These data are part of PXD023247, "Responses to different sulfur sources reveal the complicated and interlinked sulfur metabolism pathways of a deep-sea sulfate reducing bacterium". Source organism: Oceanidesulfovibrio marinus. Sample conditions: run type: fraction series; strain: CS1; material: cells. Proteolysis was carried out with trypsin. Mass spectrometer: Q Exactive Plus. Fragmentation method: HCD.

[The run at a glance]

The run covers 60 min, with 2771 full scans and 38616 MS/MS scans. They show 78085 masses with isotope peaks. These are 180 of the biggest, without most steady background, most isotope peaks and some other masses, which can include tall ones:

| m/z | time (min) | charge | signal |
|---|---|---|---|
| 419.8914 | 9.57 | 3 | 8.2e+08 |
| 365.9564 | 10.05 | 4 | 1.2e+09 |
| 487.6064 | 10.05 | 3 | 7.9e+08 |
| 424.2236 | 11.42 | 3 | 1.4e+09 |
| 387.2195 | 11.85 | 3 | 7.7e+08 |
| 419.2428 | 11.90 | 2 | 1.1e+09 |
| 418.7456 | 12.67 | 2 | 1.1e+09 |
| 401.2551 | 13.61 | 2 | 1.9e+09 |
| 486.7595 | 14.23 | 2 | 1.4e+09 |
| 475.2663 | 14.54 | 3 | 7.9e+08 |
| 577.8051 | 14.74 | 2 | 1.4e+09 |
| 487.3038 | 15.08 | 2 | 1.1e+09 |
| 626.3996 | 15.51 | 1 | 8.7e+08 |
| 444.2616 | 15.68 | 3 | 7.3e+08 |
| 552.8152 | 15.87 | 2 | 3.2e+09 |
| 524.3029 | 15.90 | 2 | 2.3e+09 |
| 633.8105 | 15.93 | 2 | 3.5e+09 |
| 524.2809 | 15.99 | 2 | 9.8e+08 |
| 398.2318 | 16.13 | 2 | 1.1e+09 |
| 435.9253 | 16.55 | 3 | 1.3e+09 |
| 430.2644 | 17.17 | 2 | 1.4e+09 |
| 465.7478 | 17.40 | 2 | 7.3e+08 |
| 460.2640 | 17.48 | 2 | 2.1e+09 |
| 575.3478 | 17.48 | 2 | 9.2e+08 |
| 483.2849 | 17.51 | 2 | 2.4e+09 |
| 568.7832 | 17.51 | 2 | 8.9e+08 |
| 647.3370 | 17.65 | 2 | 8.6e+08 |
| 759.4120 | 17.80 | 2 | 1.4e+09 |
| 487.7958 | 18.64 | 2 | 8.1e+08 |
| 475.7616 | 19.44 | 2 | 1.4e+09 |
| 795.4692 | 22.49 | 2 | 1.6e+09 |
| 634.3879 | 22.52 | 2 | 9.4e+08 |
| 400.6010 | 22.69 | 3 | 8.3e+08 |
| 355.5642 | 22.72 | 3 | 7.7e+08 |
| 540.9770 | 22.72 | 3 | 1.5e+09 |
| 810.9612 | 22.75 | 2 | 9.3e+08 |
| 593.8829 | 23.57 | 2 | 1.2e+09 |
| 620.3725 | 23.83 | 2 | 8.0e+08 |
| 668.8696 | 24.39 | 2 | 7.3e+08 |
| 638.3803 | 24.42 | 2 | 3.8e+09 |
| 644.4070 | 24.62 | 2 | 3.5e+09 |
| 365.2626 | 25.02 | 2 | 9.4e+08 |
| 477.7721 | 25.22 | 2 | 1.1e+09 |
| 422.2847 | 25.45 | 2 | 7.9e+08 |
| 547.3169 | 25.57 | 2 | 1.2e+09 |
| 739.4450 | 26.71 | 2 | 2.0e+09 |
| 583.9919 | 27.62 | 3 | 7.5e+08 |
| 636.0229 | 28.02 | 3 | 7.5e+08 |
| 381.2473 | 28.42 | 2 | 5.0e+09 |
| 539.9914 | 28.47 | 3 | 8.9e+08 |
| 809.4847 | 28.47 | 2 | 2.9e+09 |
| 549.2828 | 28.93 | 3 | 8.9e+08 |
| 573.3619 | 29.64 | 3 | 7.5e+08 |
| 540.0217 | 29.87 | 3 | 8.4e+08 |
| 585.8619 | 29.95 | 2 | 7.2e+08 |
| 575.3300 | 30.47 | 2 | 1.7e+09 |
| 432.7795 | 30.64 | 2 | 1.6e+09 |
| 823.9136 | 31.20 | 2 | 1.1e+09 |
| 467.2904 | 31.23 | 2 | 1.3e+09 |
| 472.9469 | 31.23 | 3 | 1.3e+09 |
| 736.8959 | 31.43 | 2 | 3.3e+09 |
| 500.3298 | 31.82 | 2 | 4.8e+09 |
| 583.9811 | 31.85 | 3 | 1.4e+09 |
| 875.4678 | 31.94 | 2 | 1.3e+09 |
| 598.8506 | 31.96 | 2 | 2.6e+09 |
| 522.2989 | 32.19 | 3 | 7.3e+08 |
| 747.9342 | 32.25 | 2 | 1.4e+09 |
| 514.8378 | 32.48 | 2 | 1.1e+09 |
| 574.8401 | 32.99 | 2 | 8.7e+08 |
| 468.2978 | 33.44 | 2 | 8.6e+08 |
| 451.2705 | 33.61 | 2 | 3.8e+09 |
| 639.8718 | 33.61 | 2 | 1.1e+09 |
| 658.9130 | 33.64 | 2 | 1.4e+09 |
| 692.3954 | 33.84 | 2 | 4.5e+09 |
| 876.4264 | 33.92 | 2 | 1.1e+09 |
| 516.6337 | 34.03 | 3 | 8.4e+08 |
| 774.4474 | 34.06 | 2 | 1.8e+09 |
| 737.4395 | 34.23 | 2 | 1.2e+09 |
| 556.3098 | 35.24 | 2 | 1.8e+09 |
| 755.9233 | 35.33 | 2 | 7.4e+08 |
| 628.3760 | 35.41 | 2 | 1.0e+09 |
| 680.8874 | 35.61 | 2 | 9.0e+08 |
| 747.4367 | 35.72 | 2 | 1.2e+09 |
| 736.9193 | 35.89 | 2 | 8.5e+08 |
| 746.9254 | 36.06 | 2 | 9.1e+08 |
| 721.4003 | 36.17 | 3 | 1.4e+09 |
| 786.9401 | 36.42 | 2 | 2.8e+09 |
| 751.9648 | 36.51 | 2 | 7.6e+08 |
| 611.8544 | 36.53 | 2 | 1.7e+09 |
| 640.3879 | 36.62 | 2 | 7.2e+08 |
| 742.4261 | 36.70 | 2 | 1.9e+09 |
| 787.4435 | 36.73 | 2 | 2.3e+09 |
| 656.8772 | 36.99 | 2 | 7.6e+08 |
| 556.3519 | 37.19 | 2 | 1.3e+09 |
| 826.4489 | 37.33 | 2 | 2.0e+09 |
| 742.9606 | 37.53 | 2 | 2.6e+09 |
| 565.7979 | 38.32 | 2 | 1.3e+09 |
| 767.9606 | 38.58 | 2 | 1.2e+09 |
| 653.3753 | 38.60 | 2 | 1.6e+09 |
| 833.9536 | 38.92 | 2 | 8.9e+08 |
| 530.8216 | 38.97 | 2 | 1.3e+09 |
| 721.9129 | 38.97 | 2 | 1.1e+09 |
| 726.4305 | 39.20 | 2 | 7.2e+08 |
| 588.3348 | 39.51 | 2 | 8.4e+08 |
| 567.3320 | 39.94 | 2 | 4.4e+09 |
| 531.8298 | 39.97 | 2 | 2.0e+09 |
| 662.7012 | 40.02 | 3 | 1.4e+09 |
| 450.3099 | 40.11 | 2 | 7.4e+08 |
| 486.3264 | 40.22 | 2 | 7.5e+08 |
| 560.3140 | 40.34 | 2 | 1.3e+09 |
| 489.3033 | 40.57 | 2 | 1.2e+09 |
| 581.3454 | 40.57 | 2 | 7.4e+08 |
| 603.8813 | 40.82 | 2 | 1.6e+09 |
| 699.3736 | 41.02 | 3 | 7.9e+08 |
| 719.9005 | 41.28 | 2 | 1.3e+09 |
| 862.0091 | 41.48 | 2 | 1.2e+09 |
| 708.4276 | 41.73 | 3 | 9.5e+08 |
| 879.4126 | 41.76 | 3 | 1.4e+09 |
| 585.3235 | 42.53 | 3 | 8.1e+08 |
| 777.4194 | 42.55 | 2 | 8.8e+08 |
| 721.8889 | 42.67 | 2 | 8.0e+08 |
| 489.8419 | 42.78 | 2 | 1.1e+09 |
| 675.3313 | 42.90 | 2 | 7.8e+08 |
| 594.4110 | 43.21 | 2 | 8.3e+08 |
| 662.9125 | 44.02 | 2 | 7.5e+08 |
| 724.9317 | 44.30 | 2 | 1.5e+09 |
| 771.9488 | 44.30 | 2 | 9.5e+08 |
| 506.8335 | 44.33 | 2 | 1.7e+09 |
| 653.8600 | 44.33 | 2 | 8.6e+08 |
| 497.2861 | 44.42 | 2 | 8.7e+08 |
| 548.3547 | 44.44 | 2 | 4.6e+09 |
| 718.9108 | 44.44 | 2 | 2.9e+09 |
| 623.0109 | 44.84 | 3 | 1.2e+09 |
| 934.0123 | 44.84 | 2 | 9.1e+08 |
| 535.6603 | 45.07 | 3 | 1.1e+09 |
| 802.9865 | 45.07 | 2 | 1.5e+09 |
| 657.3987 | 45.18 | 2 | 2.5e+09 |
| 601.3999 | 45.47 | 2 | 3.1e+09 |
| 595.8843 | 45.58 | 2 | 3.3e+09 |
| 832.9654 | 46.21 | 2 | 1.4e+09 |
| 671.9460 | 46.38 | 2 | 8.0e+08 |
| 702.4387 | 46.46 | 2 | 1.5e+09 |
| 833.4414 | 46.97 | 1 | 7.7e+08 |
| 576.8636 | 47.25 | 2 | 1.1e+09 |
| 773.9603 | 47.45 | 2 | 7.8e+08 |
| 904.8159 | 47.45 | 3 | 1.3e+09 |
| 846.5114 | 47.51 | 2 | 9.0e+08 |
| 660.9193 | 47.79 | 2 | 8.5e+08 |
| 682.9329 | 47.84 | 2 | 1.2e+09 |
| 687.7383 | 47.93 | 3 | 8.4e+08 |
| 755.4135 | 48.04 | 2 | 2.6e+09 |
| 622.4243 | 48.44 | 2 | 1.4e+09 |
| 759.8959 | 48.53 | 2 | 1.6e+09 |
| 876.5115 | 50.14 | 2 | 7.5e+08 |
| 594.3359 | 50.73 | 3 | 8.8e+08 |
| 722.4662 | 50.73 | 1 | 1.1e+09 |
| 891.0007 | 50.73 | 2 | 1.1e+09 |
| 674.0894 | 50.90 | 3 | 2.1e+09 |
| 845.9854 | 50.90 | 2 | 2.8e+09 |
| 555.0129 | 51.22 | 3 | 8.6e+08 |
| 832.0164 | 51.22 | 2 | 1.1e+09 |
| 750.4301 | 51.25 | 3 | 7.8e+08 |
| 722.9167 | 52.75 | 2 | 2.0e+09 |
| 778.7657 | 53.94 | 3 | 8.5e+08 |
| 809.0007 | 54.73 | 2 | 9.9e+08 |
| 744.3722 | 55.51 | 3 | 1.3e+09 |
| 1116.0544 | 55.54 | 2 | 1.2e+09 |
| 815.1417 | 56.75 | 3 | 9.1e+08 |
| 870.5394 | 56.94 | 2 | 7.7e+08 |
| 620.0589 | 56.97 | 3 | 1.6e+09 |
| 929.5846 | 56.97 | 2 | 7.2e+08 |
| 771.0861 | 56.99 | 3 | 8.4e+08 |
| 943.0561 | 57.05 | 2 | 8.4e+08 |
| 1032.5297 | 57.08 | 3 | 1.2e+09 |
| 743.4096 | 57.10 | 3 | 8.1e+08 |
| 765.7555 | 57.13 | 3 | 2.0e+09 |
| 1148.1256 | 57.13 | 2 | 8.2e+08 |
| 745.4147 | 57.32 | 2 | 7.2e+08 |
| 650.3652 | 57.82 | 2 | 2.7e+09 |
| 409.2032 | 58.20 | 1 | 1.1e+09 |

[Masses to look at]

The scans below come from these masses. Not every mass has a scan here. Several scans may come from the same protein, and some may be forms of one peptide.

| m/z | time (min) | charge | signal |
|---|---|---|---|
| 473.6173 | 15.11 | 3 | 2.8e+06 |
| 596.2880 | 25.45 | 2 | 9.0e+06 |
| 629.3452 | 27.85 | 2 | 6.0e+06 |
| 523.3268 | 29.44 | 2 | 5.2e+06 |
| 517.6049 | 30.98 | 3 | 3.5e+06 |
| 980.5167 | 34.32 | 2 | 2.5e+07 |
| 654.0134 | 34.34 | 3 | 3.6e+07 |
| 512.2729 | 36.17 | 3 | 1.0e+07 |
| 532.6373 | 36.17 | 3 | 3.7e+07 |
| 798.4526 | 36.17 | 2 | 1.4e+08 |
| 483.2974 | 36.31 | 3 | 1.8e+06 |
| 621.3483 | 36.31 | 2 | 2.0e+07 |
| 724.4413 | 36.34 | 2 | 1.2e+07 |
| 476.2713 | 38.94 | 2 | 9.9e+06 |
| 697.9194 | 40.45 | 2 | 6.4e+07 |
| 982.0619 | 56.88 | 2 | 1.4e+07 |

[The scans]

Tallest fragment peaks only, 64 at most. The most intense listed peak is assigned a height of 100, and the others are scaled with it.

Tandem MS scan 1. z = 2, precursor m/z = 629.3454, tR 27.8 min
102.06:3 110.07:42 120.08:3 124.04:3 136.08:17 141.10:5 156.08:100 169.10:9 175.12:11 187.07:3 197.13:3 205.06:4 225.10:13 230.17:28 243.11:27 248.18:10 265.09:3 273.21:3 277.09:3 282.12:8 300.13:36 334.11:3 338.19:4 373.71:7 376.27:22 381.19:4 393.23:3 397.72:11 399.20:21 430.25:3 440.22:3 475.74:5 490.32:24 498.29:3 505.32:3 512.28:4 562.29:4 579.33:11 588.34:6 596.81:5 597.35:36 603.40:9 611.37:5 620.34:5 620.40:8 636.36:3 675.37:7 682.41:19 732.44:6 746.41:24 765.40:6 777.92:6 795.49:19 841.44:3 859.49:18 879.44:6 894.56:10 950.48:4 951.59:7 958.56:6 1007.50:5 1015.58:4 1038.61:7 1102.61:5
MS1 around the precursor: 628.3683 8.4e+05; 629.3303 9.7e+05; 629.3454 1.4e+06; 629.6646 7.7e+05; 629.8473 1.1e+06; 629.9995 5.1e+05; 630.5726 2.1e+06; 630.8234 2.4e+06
Putative peptide: [+229.1629]-M[+15.9949]ANLAIVGSH
Assignment confidence: secure, 99%
Peak labels:
Imm-H: 110.07
y1: 156.08
y2-H2O: 225.10
cleaved tag: 230.17
y2: 243.11
y3-H2O: 282.12
y3: 300.13
y4-H2O: 381.19
y4: 399.20
b3-CH4SO: 498.29
y5: 512.28
b3: 562.29
p-CH4SO++: 597.35
b4-CH4SO: 611.37
p-H2O++: 620.34
b4: 675.37
b5-CH4SO: 682.41
b5: 746.41
b6-CH4SO: 795.49
b6: 859.49
b7-CH4SO: 894.56
b8-CH4SO: 951.59
b7: 958.56
b8: 1015.58
b9-CH4SO: 1038.61
b9: 1102.61

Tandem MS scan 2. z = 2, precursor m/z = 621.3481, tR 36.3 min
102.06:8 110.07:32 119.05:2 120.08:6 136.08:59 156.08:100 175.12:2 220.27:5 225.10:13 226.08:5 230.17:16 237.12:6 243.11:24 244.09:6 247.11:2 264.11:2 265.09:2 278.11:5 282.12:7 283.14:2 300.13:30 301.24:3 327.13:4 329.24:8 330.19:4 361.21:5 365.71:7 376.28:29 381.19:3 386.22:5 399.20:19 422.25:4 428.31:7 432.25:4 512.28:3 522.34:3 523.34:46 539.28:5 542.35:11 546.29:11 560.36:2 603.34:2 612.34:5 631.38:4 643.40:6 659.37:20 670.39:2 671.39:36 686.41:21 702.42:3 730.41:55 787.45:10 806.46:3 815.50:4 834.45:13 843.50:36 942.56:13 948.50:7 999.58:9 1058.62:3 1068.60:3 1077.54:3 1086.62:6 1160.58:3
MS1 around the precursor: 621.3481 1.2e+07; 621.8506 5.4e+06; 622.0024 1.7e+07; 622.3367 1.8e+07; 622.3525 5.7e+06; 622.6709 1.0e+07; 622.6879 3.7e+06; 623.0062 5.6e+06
Against scan 1, the neutral mass is about 15.99 Da lighter. Recurring here: that scan's y1, y2, y3, y4 and y5. Shifted by that mass: scan 1's b3 to 546.29, b4 to 659.37, b5 to 730.41, b6 to 843.50, b7 to 942.56.
Putative peptide: [+229.1629]-MANLAIVGSH
Assignment confidence: secure, 99%
Peak labels:
Imm-H: 110.07
y1: 156.08
y2-H2O: 225.10
cleaved tag: 230.17
y2: 243.11
y3-H2O: 282.12
y3: 300.13
b1: 361.21
y4-H2O: 381.19
y4: 399.20
b2: 432.25
y5: 512.28
b3: 546.29
p-H2O++: 612.34
a4: 631.38
b4: 659.37
a5: 702.42
b5: 730.41
a6: 815.50
b6: 843.50
b7: 942.56
b8: 999.58
a9: 1058.62
b9-H2O: 1068.60
b9: 1086.62

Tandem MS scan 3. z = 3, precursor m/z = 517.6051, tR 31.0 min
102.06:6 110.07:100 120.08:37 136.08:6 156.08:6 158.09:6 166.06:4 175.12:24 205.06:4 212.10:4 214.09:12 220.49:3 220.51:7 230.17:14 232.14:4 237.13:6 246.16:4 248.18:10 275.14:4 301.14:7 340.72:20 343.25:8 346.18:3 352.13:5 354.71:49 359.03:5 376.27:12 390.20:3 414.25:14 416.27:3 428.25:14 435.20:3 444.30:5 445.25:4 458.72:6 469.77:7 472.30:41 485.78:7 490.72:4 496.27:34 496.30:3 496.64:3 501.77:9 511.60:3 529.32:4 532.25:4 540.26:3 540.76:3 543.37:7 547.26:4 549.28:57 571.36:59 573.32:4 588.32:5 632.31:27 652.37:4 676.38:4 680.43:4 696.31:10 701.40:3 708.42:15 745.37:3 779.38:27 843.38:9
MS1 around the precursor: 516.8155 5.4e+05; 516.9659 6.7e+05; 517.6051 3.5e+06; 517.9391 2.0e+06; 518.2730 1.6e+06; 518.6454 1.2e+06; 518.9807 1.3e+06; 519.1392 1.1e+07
Putative peptide: [+229.1629]-LEVHFM[+15.9949]PNYR
Assignment confidence: secure, 99%
Peak labels:
Imm-E: 102.06
Imm-H: 110.07
Imm-F: 120.08
Imm-Y: 136.08
y1-NH3: 158.09
y1: 175.12
internal PN: 212.10
cleaved tag: 230.17
internal VH: 237.13
y4++: 275.14
b1: 343.25
b4++: 354.71
b5++: 428.25
y3-NH3: 435.20
a2: 444.30
y7-CH4SO++: 458.72
b2: 472.30
y7++: 490.72
p-CH4SO+++: 496.27
b6++: 501.77
p-H2O+++: 511.60
y4-NH3: 532.25
y8++: 540.26
y8++ M+1: 540.76
a3: 543.37
y4: 549.28
b3: 571.36
y5-CH4SO: 632.31
a4: 680.43
y5: 696.31
b4: 708.42
y6-CH4SO: 779.38
y6: 843.38

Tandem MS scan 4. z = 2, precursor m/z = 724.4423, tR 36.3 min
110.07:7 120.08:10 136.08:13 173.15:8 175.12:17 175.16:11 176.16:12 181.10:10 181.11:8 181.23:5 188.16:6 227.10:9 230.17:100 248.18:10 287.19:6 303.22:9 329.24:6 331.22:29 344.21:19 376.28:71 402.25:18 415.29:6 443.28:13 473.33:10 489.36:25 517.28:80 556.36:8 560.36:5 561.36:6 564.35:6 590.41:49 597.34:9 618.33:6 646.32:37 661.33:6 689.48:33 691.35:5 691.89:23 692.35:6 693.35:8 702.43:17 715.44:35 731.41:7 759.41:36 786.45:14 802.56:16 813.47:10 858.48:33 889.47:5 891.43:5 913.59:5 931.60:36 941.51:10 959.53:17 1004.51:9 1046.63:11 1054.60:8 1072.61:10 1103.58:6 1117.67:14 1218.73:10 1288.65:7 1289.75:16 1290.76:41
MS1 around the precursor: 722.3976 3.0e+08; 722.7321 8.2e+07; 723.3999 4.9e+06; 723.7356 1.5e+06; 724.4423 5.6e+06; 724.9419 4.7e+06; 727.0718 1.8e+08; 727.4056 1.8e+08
Putative peptide: [+229.1629]-TADEIVTLK[+229.1629]
Assignment confidence: secure, 99%
Peak labels:
cleaved tag: 230.17
a1: 303.22
b1: 331.22
y1: 376.28
b2: 402.25
y2: 489.36
b3: 517.28
y3: 590.41
b4: 646.32
y4: 689.48
p-H2O++: 715.44
a5: 731.41
b5: 759.41
y5: 802.56
b6: 858.48
y6-H2O: 913.59
y6: 931.60
b7-H2O: 941.51
b7: 959.53
y7: 1046.63
b8-H2O: 1054.60
b8: 1072.61
y8: 1117.67

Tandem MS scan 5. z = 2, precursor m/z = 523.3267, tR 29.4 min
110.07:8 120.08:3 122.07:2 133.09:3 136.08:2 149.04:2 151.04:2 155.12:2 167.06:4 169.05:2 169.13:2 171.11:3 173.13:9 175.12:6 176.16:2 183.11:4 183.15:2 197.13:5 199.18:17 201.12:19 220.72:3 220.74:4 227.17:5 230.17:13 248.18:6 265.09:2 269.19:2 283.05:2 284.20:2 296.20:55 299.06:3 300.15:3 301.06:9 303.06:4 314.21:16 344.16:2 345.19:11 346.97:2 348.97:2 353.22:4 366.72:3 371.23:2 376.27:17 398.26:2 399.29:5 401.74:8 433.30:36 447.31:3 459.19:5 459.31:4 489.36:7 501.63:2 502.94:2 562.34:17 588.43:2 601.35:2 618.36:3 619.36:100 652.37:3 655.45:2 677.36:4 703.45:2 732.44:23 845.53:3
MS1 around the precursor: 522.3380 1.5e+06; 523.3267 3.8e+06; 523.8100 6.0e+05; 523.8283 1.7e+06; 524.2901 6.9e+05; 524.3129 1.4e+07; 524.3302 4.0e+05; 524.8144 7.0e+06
Putative peptide: LSLIGEGK[+229.1629]
Assignment confidence: secure, 99%
Peak labels:
internal IG: 171.11
a2: 173.13
b2-H2O: 183.11
internal LI-CO: 199.18
b2: 201.12
internal LI: 227.17
cleaved tag: 230.17
internal LIG: 284.20
b3-H2O: 296.20
internal IGE: 300.15
b3: 314.21
y5++: 366.72
internal SLIG: 371.23
y1: 376.27
y2: 433.30
y3: 562.34
y4-H2O: 601.35
y4: 619.36
b7-H2O: 652.37
y5: 732.44
y6: 845.53

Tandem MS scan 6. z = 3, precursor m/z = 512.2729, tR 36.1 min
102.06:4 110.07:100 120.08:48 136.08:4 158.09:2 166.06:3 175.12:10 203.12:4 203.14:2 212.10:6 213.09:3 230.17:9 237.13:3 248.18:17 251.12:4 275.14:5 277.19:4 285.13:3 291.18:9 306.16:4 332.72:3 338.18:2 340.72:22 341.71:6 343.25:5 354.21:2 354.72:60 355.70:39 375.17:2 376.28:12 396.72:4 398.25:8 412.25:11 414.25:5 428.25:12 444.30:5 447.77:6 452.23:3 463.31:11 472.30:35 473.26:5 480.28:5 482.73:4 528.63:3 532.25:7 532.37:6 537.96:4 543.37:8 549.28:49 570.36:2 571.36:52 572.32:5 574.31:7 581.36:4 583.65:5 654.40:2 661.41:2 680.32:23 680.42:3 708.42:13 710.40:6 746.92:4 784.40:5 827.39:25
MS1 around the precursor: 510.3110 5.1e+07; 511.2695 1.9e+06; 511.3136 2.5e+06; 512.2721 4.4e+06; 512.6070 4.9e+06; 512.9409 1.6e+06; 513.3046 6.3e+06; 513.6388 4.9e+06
Compared with scan 3, the neutral mass is about 16.00 Da lighter. The peaks in common include that scan's b2, b3, b4, b4++, b5++, y1, y4 and y4++. Moved by the same mass, divided by the ion's charge: scan 3's y5 to 680.32, y6 to 827.39, y7++ to 482.73.
Putative peptide: [+229.1629]-LEVHFMPNYR
Assignment confidence: secure, 99%
Peak labels:
Imm-E: 102.06
Imm-H: 110.07
Imm-F: 120.08
Imm-Y: 136.08
y1-NH3: 158.09
y1: 175.12
internal PN: 212.10
cleaved tag: 230.17
internal VH: 237.13
y4++: 275.14
internal HF: 285.13
y2: 338.18
b1: 343.25
b4++: 354.72
internal PNY: 375.17
b5++: 428.25
a2: 444.30
y3: 452.23
b2: 472.30
y7++: 482.73
a3: 543.37
y4: 549.28
b3: 571.36
y5: 680.32
b4: 708.42
y6: 827.39

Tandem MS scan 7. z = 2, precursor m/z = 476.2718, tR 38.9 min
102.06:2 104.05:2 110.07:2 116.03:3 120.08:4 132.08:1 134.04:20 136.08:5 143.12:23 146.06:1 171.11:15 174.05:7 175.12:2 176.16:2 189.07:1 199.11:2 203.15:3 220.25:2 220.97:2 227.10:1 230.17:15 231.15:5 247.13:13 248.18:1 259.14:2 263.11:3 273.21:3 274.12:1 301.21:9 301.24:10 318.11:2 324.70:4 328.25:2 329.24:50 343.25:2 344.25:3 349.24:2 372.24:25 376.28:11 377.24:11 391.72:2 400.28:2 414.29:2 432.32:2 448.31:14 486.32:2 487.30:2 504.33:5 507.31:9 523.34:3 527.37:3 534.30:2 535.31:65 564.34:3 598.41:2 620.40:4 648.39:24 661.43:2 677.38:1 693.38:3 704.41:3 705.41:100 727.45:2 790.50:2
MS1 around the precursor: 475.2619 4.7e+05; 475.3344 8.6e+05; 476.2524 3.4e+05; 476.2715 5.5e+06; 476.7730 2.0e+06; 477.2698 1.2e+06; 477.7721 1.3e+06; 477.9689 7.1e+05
Putative peptide: [+229.1629]-AAYLGLD
Assignment confidence: favoured, 80%
Also possible: something else [outside chance, 20%]
Peak labels:
y1-H2O: 116.03
y1: 134.04
Imm-Y: 136.08
internal LG-CO: 143.12
internal LG: 171.11
cleaved tag: 230.17
y2: 247.13
a1: 273.21
b1: 301.21
a2: 344.25
b2: 372.24
a3: 507.31
b3: 535.31
a4: 620.40
b4: 648.39
b5: 705.41

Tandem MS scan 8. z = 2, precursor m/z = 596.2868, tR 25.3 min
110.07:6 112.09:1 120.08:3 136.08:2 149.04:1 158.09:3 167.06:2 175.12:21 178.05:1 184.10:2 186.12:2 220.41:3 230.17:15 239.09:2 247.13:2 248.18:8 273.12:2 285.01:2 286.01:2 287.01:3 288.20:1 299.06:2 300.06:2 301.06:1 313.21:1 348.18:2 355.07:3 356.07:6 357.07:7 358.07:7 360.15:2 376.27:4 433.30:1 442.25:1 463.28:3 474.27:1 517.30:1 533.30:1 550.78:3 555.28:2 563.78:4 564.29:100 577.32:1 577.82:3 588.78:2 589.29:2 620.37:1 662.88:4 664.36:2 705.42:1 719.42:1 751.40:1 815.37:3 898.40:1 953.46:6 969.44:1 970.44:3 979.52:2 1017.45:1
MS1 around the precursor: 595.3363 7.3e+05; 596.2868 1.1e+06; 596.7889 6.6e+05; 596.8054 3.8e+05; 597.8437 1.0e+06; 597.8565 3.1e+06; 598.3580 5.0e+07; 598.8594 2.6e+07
Putative peptide: [+229.1629]-M[+15.9949]GFFSSDR
Assignment confidence: probable, 90%
Peak labels:
Imm-R-NH3: 112.09
Imm-F: 120.08
y1-NH3: 158.09
y1: 175.12
cleaved tag: 230.17
y2-NH3: 273.12
y3-NH3: 360.15
b3-CH4SO: 517.30
p-CH4SO++: 564.29
b4-CH4SO: 664.36
b5-CH4SO: 751.40
y7: 815.37
b7-CH4SO: 953.46
b7: 1017.45

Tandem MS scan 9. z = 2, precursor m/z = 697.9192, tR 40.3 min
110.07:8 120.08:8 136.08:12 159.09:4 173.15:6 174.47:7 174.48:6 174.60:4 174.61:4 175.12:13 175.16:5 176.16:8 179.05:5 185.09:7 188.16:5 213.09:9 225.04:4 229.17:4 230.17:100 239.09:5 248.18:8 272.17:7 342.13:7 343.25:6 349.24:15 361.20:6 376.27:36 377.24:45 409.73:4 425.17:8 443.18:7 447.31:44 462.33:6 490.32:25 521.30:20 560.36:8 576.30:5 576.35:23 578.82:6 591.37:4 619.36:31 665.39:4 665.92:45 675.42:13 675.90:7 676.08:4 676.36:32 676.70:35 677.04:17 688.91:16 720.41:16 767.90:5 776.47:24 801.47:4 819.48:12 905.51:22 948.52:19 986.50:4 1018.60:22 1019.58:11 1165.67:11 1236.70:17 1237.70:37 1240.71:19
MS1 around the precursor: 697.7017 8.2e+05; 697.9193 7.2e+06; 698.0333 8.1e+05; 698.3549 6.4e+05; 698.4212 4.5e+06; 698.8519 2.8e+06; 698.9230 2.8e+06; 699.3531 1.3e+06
Putative peptide: [+229.1629]-FLETVEAK[+229.1629]
Assignment confidence: secure, 99%
Peak labels:
Imm-F: 120.08
cleaved tag: 230.17
a1: 349.24
y1: 376.27
b1: 377.24
y2: 447.31
a2: 462.33
b2: 490.32
y3: 576.35
a3: 591.37
b3: 619.36
y4: 675.42
p-H2O++: 688.91
b4: 720.41
y5: 776.47
b5-H2O: 801.47
b5: 819.48
y6: 905.51
b6: 948.52
y7: 1018.60

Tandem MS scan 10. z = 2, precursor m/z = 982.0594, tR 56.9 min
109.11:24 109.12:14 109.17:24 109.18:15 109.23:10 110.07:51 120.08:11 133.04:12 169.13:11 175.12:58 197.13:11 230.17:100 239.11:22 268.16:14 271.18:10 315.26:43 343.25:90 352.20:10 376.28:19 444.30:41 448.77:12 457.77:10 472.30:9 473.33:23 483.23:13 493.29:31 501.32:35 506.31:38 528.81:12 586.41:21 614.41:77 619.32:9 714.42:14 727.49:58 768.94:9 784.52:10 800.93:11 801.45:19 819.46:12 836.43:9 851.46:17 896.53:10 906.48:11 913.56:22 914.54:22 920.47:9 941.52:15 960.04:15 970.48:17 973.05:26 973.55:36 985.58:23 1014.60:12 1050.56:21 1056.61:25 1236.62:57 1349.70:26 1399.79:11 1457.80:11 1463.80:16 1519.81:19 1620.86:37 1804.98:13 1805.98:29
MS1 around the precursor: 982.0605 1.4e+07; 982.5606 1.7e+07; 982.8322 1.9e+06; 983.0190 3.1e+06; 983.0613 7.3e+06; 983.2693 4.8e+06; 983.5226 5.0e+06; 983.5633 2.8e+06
Putative peptide: [+229.1629]-LTGLIGETLNSEAFLR
Assignment confidence: secure, 99%
Peak labels:
Imm-F: 120.08
y1: 175.12
cleaved tag: 230.17
y2-NH3: 271.18
a1: 315.26
b1: 343.25
b2: 444.30
a3: 473.33
b3: 501.32
y4: 506.31
a4: 586.41
b4: 614.41
b5: 727.49
b6: 784.52
y7: 836.43
b7: 913.56
p-H2O++: 973.05
p-NH3++: 973.55
b8: 1014.60
y9: 1050.56
y11: 1236.62
y12: 1349.70
b12: 1457.80
y14: 1519.81
y15: 1620.86

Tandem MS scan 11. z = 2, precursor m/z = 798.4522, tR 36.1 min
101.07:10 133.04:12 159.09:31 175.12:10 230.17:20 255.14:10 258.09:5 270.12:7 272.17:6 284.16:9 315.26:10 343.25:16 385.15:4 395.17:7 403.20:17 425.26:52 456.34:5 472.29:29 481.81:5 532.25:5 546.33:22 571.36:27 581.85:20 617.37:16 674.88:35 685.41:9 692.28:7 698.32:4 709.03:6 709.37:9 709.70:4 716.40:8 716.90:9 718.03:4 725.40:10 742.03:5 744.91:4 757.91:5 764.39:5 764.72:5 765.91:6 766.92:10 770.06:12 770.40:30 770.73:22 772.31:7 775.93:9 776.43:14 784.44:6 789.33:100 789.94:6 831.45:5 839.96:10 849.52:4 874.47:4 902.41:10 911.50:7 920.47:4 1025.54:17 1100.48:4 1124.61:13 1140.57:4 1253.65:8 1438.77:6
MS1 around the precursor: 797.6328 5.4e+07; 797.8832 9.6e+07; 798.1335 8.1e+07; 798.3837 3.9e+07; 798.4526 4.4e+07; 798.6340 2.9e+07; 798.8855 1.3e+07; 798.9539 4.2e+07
Putative peptide: [+229.1629]-IIDNPNIDVTPR
Assignment confidence: secure, 99%
Peak labels:
y1: 175.12
cleaved tag: 230.17
y2-NH3: 255.14
y2: 272.17
a1: 315.26
b1: 343.25
b2: 456.34
y4: 472.29
b3: 571.36
b4: 685.41
p-NH3++: 789.94
y8: 911.50
y9: 1025.54
b8: 1124.61
y10: 1140.57
y11: 1253.65

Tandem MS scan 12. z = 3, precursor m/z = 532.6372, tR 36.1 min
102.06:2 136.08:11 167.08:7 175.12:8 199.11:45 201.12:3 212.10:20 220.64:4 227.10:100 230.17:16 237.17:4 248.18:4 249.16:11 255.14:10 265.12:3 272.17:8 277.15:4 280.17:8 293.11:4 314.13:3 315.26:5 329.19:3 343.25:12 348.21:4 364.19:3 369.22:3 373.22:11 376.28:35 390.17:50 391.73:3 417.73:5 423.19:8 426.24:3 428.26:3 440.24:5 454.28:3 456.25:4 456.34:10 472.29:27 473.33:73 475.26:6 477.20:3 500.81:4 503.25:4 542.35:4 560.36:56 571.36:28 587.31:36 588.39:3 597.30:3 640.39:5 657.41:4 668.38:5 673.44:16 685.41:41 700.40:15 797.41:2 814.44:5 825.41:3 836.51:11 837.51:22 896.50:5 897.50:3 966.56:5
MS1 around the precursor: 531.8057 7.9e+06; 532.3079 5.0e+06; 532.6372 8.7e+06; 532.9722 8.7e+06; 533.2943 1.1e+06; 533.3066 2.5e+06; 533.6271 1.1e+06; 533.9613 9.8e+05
Same neutral mass as scan 11, in a different charge state and at about the same time. Recurring here: scan 11's b1, b2, b3, b4, y1, y2 and y4.
Putative peptide: [+229.1629]-IIDNPNIDVTPR
Assignment confidence: secure, 99%
Peak labels:
y1: 175.12
cleaved tag: 230.17
y2-NH3: 255.14
y2: 272.17
a1: 315.26
b1: 343.25
y3: 373.22
y4-H2O: 454.28
y8++: 456.25
b2: 456.34
y4: 472.29
b3: 571.36
y5: 587.31
a4: 657.41
b4-NH3: 668.38
b4: 685.41
y6: 700.40
y7-NH3: 797.41
y7: 814.44
b6: 896.50

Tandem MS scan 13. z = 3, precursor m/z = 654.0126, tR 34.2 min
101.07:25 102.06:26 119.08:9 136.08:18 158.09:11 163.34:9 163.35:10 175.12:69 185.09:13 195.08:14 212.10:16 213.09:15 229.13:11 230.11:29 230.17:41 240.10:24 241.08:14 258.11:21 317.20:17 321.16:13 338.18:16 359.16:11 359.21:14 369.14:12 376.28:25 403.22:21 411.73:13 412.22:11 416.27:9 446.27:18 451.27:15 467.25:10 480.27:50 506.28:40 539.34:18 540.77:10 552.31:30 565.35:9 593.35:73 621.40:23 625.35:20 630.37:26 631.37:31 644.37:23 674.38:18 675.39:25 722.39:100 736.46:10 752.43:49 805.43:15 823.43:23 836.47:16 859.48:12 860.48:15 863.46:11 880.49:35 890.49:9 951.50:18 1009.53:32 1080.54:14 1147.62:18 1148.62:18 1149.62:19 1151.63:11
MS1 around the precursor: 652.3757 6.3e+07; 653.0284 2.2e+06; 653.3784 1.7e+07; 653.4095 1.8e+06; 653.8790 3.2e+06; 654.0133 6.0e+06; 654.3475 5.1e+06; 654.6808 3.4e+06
Putative peptide: [+229.1629]-SYIETQEQVTTLYR
Assignment confidence: secure, 99%
Peak labels:
Imm-Q: 101.07
Imm-E: 102.06
Imm-Y: 136.08
y1-NH3: 158.09
y1: 175.12
internal TQ-H2O: 212.10
internal TQ: 230.11
cleaved tag: 230.17
internal QE-H2O: 240.10
internal QE: 258.11
b1: 317.20
y2-NH3: 321.16
y2: 338.18
internal ETQ: 359.16
y3: 451.27
b2: 480.27
y4: 552.31
a3: 565.35
b3: 593.35
b4: 722.39
y6: 752.43
b5-H2O: 805.43
b5: 823.43
y7-NH3: 863.46
y7: 880.49
b6: 951.50
y8: 1009.53
b7: 1080.54

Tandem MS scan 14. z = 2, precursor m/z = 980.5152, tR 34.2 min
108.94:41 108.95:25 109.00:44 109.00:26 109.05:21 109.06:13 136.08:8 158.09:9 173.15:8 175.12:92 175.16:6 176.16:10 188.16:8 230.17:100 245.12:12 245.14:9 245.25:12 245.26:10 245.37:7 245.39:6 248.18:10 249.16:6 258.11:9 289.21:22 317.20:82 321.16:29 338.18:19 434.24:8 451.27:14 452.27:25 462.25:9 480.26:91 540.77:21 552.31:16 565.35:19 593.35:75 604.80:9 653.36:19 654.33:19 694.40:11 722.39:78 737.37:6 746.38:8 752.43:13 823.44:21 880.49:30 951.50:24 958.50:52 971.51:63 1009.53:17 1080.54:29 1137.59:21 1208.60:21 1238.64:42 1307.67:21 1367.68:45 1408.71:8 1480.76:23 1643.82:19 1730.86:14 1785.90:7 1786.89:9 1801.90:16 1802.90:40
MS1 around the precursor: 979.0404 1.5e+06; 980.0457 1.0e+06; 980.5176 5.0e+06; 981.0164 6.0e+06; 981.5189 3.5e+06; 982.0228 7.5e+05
The same neutral mass as scan 13, at another charge and at about the same time. Shared peaks include scan 13's b7, y1, y2, y3, y4, y6, y7 and y8.
Putative peptide: [+229.1629]-SYIETQEQVTTLYR
Assignment confidence: secure, 99%
Peak labels:
Imm-Y: 136.08
y1-NH3: 158.09
y1: 175.12
cleaved tag: 230.17
internal QE: 258.11
a1: 289.21
b1: 317.20
y2-NH3: 321.16
y2: 338.18
y3-NH3: 434.24
y3: 451.27
a2: 452.27
b2-H2O: 462.25
b2: 480.26
y4: 552.31
a3: 565.35
b3: 593.35
y5: 653.36
a4: 694.40
b4: 722.39
y6: 752.43
b5: 823.44
y7: 880.49
b6: 951.50
p-H2O++: 971.51
y8: 1009.53
b7: 1080.54
y9: 1137.59
b8: 1208.60
y10: 1238.64
b9: 1307.67
y11: 1367.68
b10: 1408.71
y12: 1480.76
y13: 1643.82
b13: 1785.90

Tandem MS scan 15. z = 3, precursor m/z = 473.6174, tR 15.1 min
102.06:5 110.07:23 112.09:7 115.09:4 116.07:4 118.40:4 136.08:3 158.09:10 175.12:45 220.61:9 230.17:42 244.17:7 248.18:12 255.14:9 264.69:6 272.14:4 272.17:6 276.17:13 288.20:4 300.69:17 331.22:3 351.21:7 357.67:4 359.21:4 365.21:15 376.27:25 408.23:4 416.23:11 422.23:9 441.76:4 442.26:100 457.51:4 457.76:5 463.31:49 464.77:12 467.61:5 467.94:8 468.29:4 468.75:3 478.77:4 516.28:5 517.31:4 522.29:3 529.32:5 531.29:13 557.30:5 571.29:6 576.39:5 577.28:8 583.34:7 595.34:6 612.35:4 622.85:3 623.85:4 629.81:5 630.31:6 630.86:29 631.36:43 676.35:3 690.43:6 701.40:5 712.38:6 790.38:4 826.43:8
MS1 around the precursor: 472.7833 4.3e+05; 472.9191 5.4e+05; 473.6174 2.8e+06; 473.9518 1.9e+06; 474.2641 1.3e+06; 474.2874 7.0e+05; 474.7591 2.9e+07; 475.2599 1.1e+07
Putative peptide: [+229.1629]-VRDENISK[+229.1629]
Assignment confidence: secure, 99%
Peak labels:
Imm-E: 102.06
Imm-R-NH3: 112.09
cleaved tag: 230.17
b3++: 300.69
b4++: 365.21
y1: 376.27
b5++: 422.23
y2: 463.31
p-H2O+++: 467.61
p-NH3+++: 467.94
b6++: 478.77
b7++: 522.29
y3: 576.39
b3-NH3: 583.34
y4: 690.43
b4-NH3: 712.38
b5-NH3: 826.43

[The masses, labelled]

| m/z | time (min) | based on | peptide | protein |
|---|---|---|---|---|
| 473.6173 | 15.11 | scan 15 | [+229.1629]-VRDENISK[+229.1629] | Alpha-1,4 glucan phosphorylase (A0A6P1ZKK9) |
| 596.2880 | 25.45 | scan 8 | [+229.1629]-M[+15.9949]GFFSSDR | Alpha-1,4 glucan phosphorylase (A0A6P1ZKK9) |
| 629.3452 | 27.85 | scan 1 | [+229.1629]-M[+15.9949]ANLAIVGSH | Alpha-1,4 glucan phosphorylase (A0A6P1ZKK9) |
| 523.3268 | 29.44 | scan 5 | LSLIGEGK[+229.1629] | Alpha-1,4 glucan phosphorylase (A0A6P1ZKK9) |
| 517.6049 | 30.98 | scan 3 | [+229.1629]-LEVHFM[+15.9949]PNYR | Alpha-1,4 glucan phosphorylase (A0A6P1ZKK9) |
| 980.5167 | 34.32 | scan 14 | [+229.1629]-SYIETQEQVTTLYR | Alpha-1,4 glucan phosphorylase (A0A6P1ZKK9) |
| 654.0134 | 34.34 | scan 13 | [+229.1629]-SYIETQEQVTTLYR | Alpha-1,4 glucan phosphorylase (A0A6P1ZKK9) |
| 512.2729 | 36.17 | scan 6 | [+229.1629]-LEVHFMPNYR | Alpha-1,4 glucan phosphorylase (A0A6P1ZKK9) |
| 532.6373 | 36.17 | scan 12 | [+229.1629]-IIDNPNIDVTPR | Alpha-1,4 glucan phosphorylase (A0A6P1ZKK9) |
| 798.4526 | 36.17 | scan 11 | [+229.1629]-IIDNPNIDVTPR | Alpha-1,4 glucan phosphorylase (A0A6P1ZKK9) |
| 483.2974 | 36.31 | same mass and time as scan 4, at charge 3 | [+229.1629]-TADEIVTLK[+229.1629] | Alpha-1,4 glucan phosphorylase (A0A6P1ZKK9) |
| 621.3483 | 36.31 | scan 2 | [+229.1629]-MANLAIVGSH | Alpha-1,4 glucan phosphorylase (A0A6P1ZKK9) |
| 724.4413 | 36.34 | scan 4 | [+229.1629]-TADEIVTLK[+229.1629] | Alpha-1,4 glucan phosphorylase (A0A6P1ZKK9) |
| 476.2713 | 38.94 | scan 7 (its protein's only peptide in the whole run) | [+229.1629]-AAYLGLD (uncertain) | ABC transporter ATP-binding protein (A0A6P1ZEP0), if the peptide is right (rests on one peptide) |
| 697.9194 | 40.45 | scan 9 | [+229.1629]-FLETVEAK[+229.1629] | Alpha-1,4 glucan phosphorylase (A0A6P1ZKK9) |
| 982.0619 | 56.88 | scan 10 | [+229.1629]-LTGLIGETLNSEAFLR | Alpha-1,4 glucan phosphorylase (A0A6P1ZKK9) |

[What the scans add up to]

- Scans 1, 2, 3, 4, 5, 6, 8, 9, 10, 11, 12, 13, 14 and 15: 10 peptides of Alpha-1,4 glucan phosphorylase (DQK91_00720, A0A6P1ZKK9). These scans cover residues 284-291, 416-423, 439-446, 452-461, 510-525, 602-613, 652-661, 726-734, 792-805 and 821-828 of its 843 residues.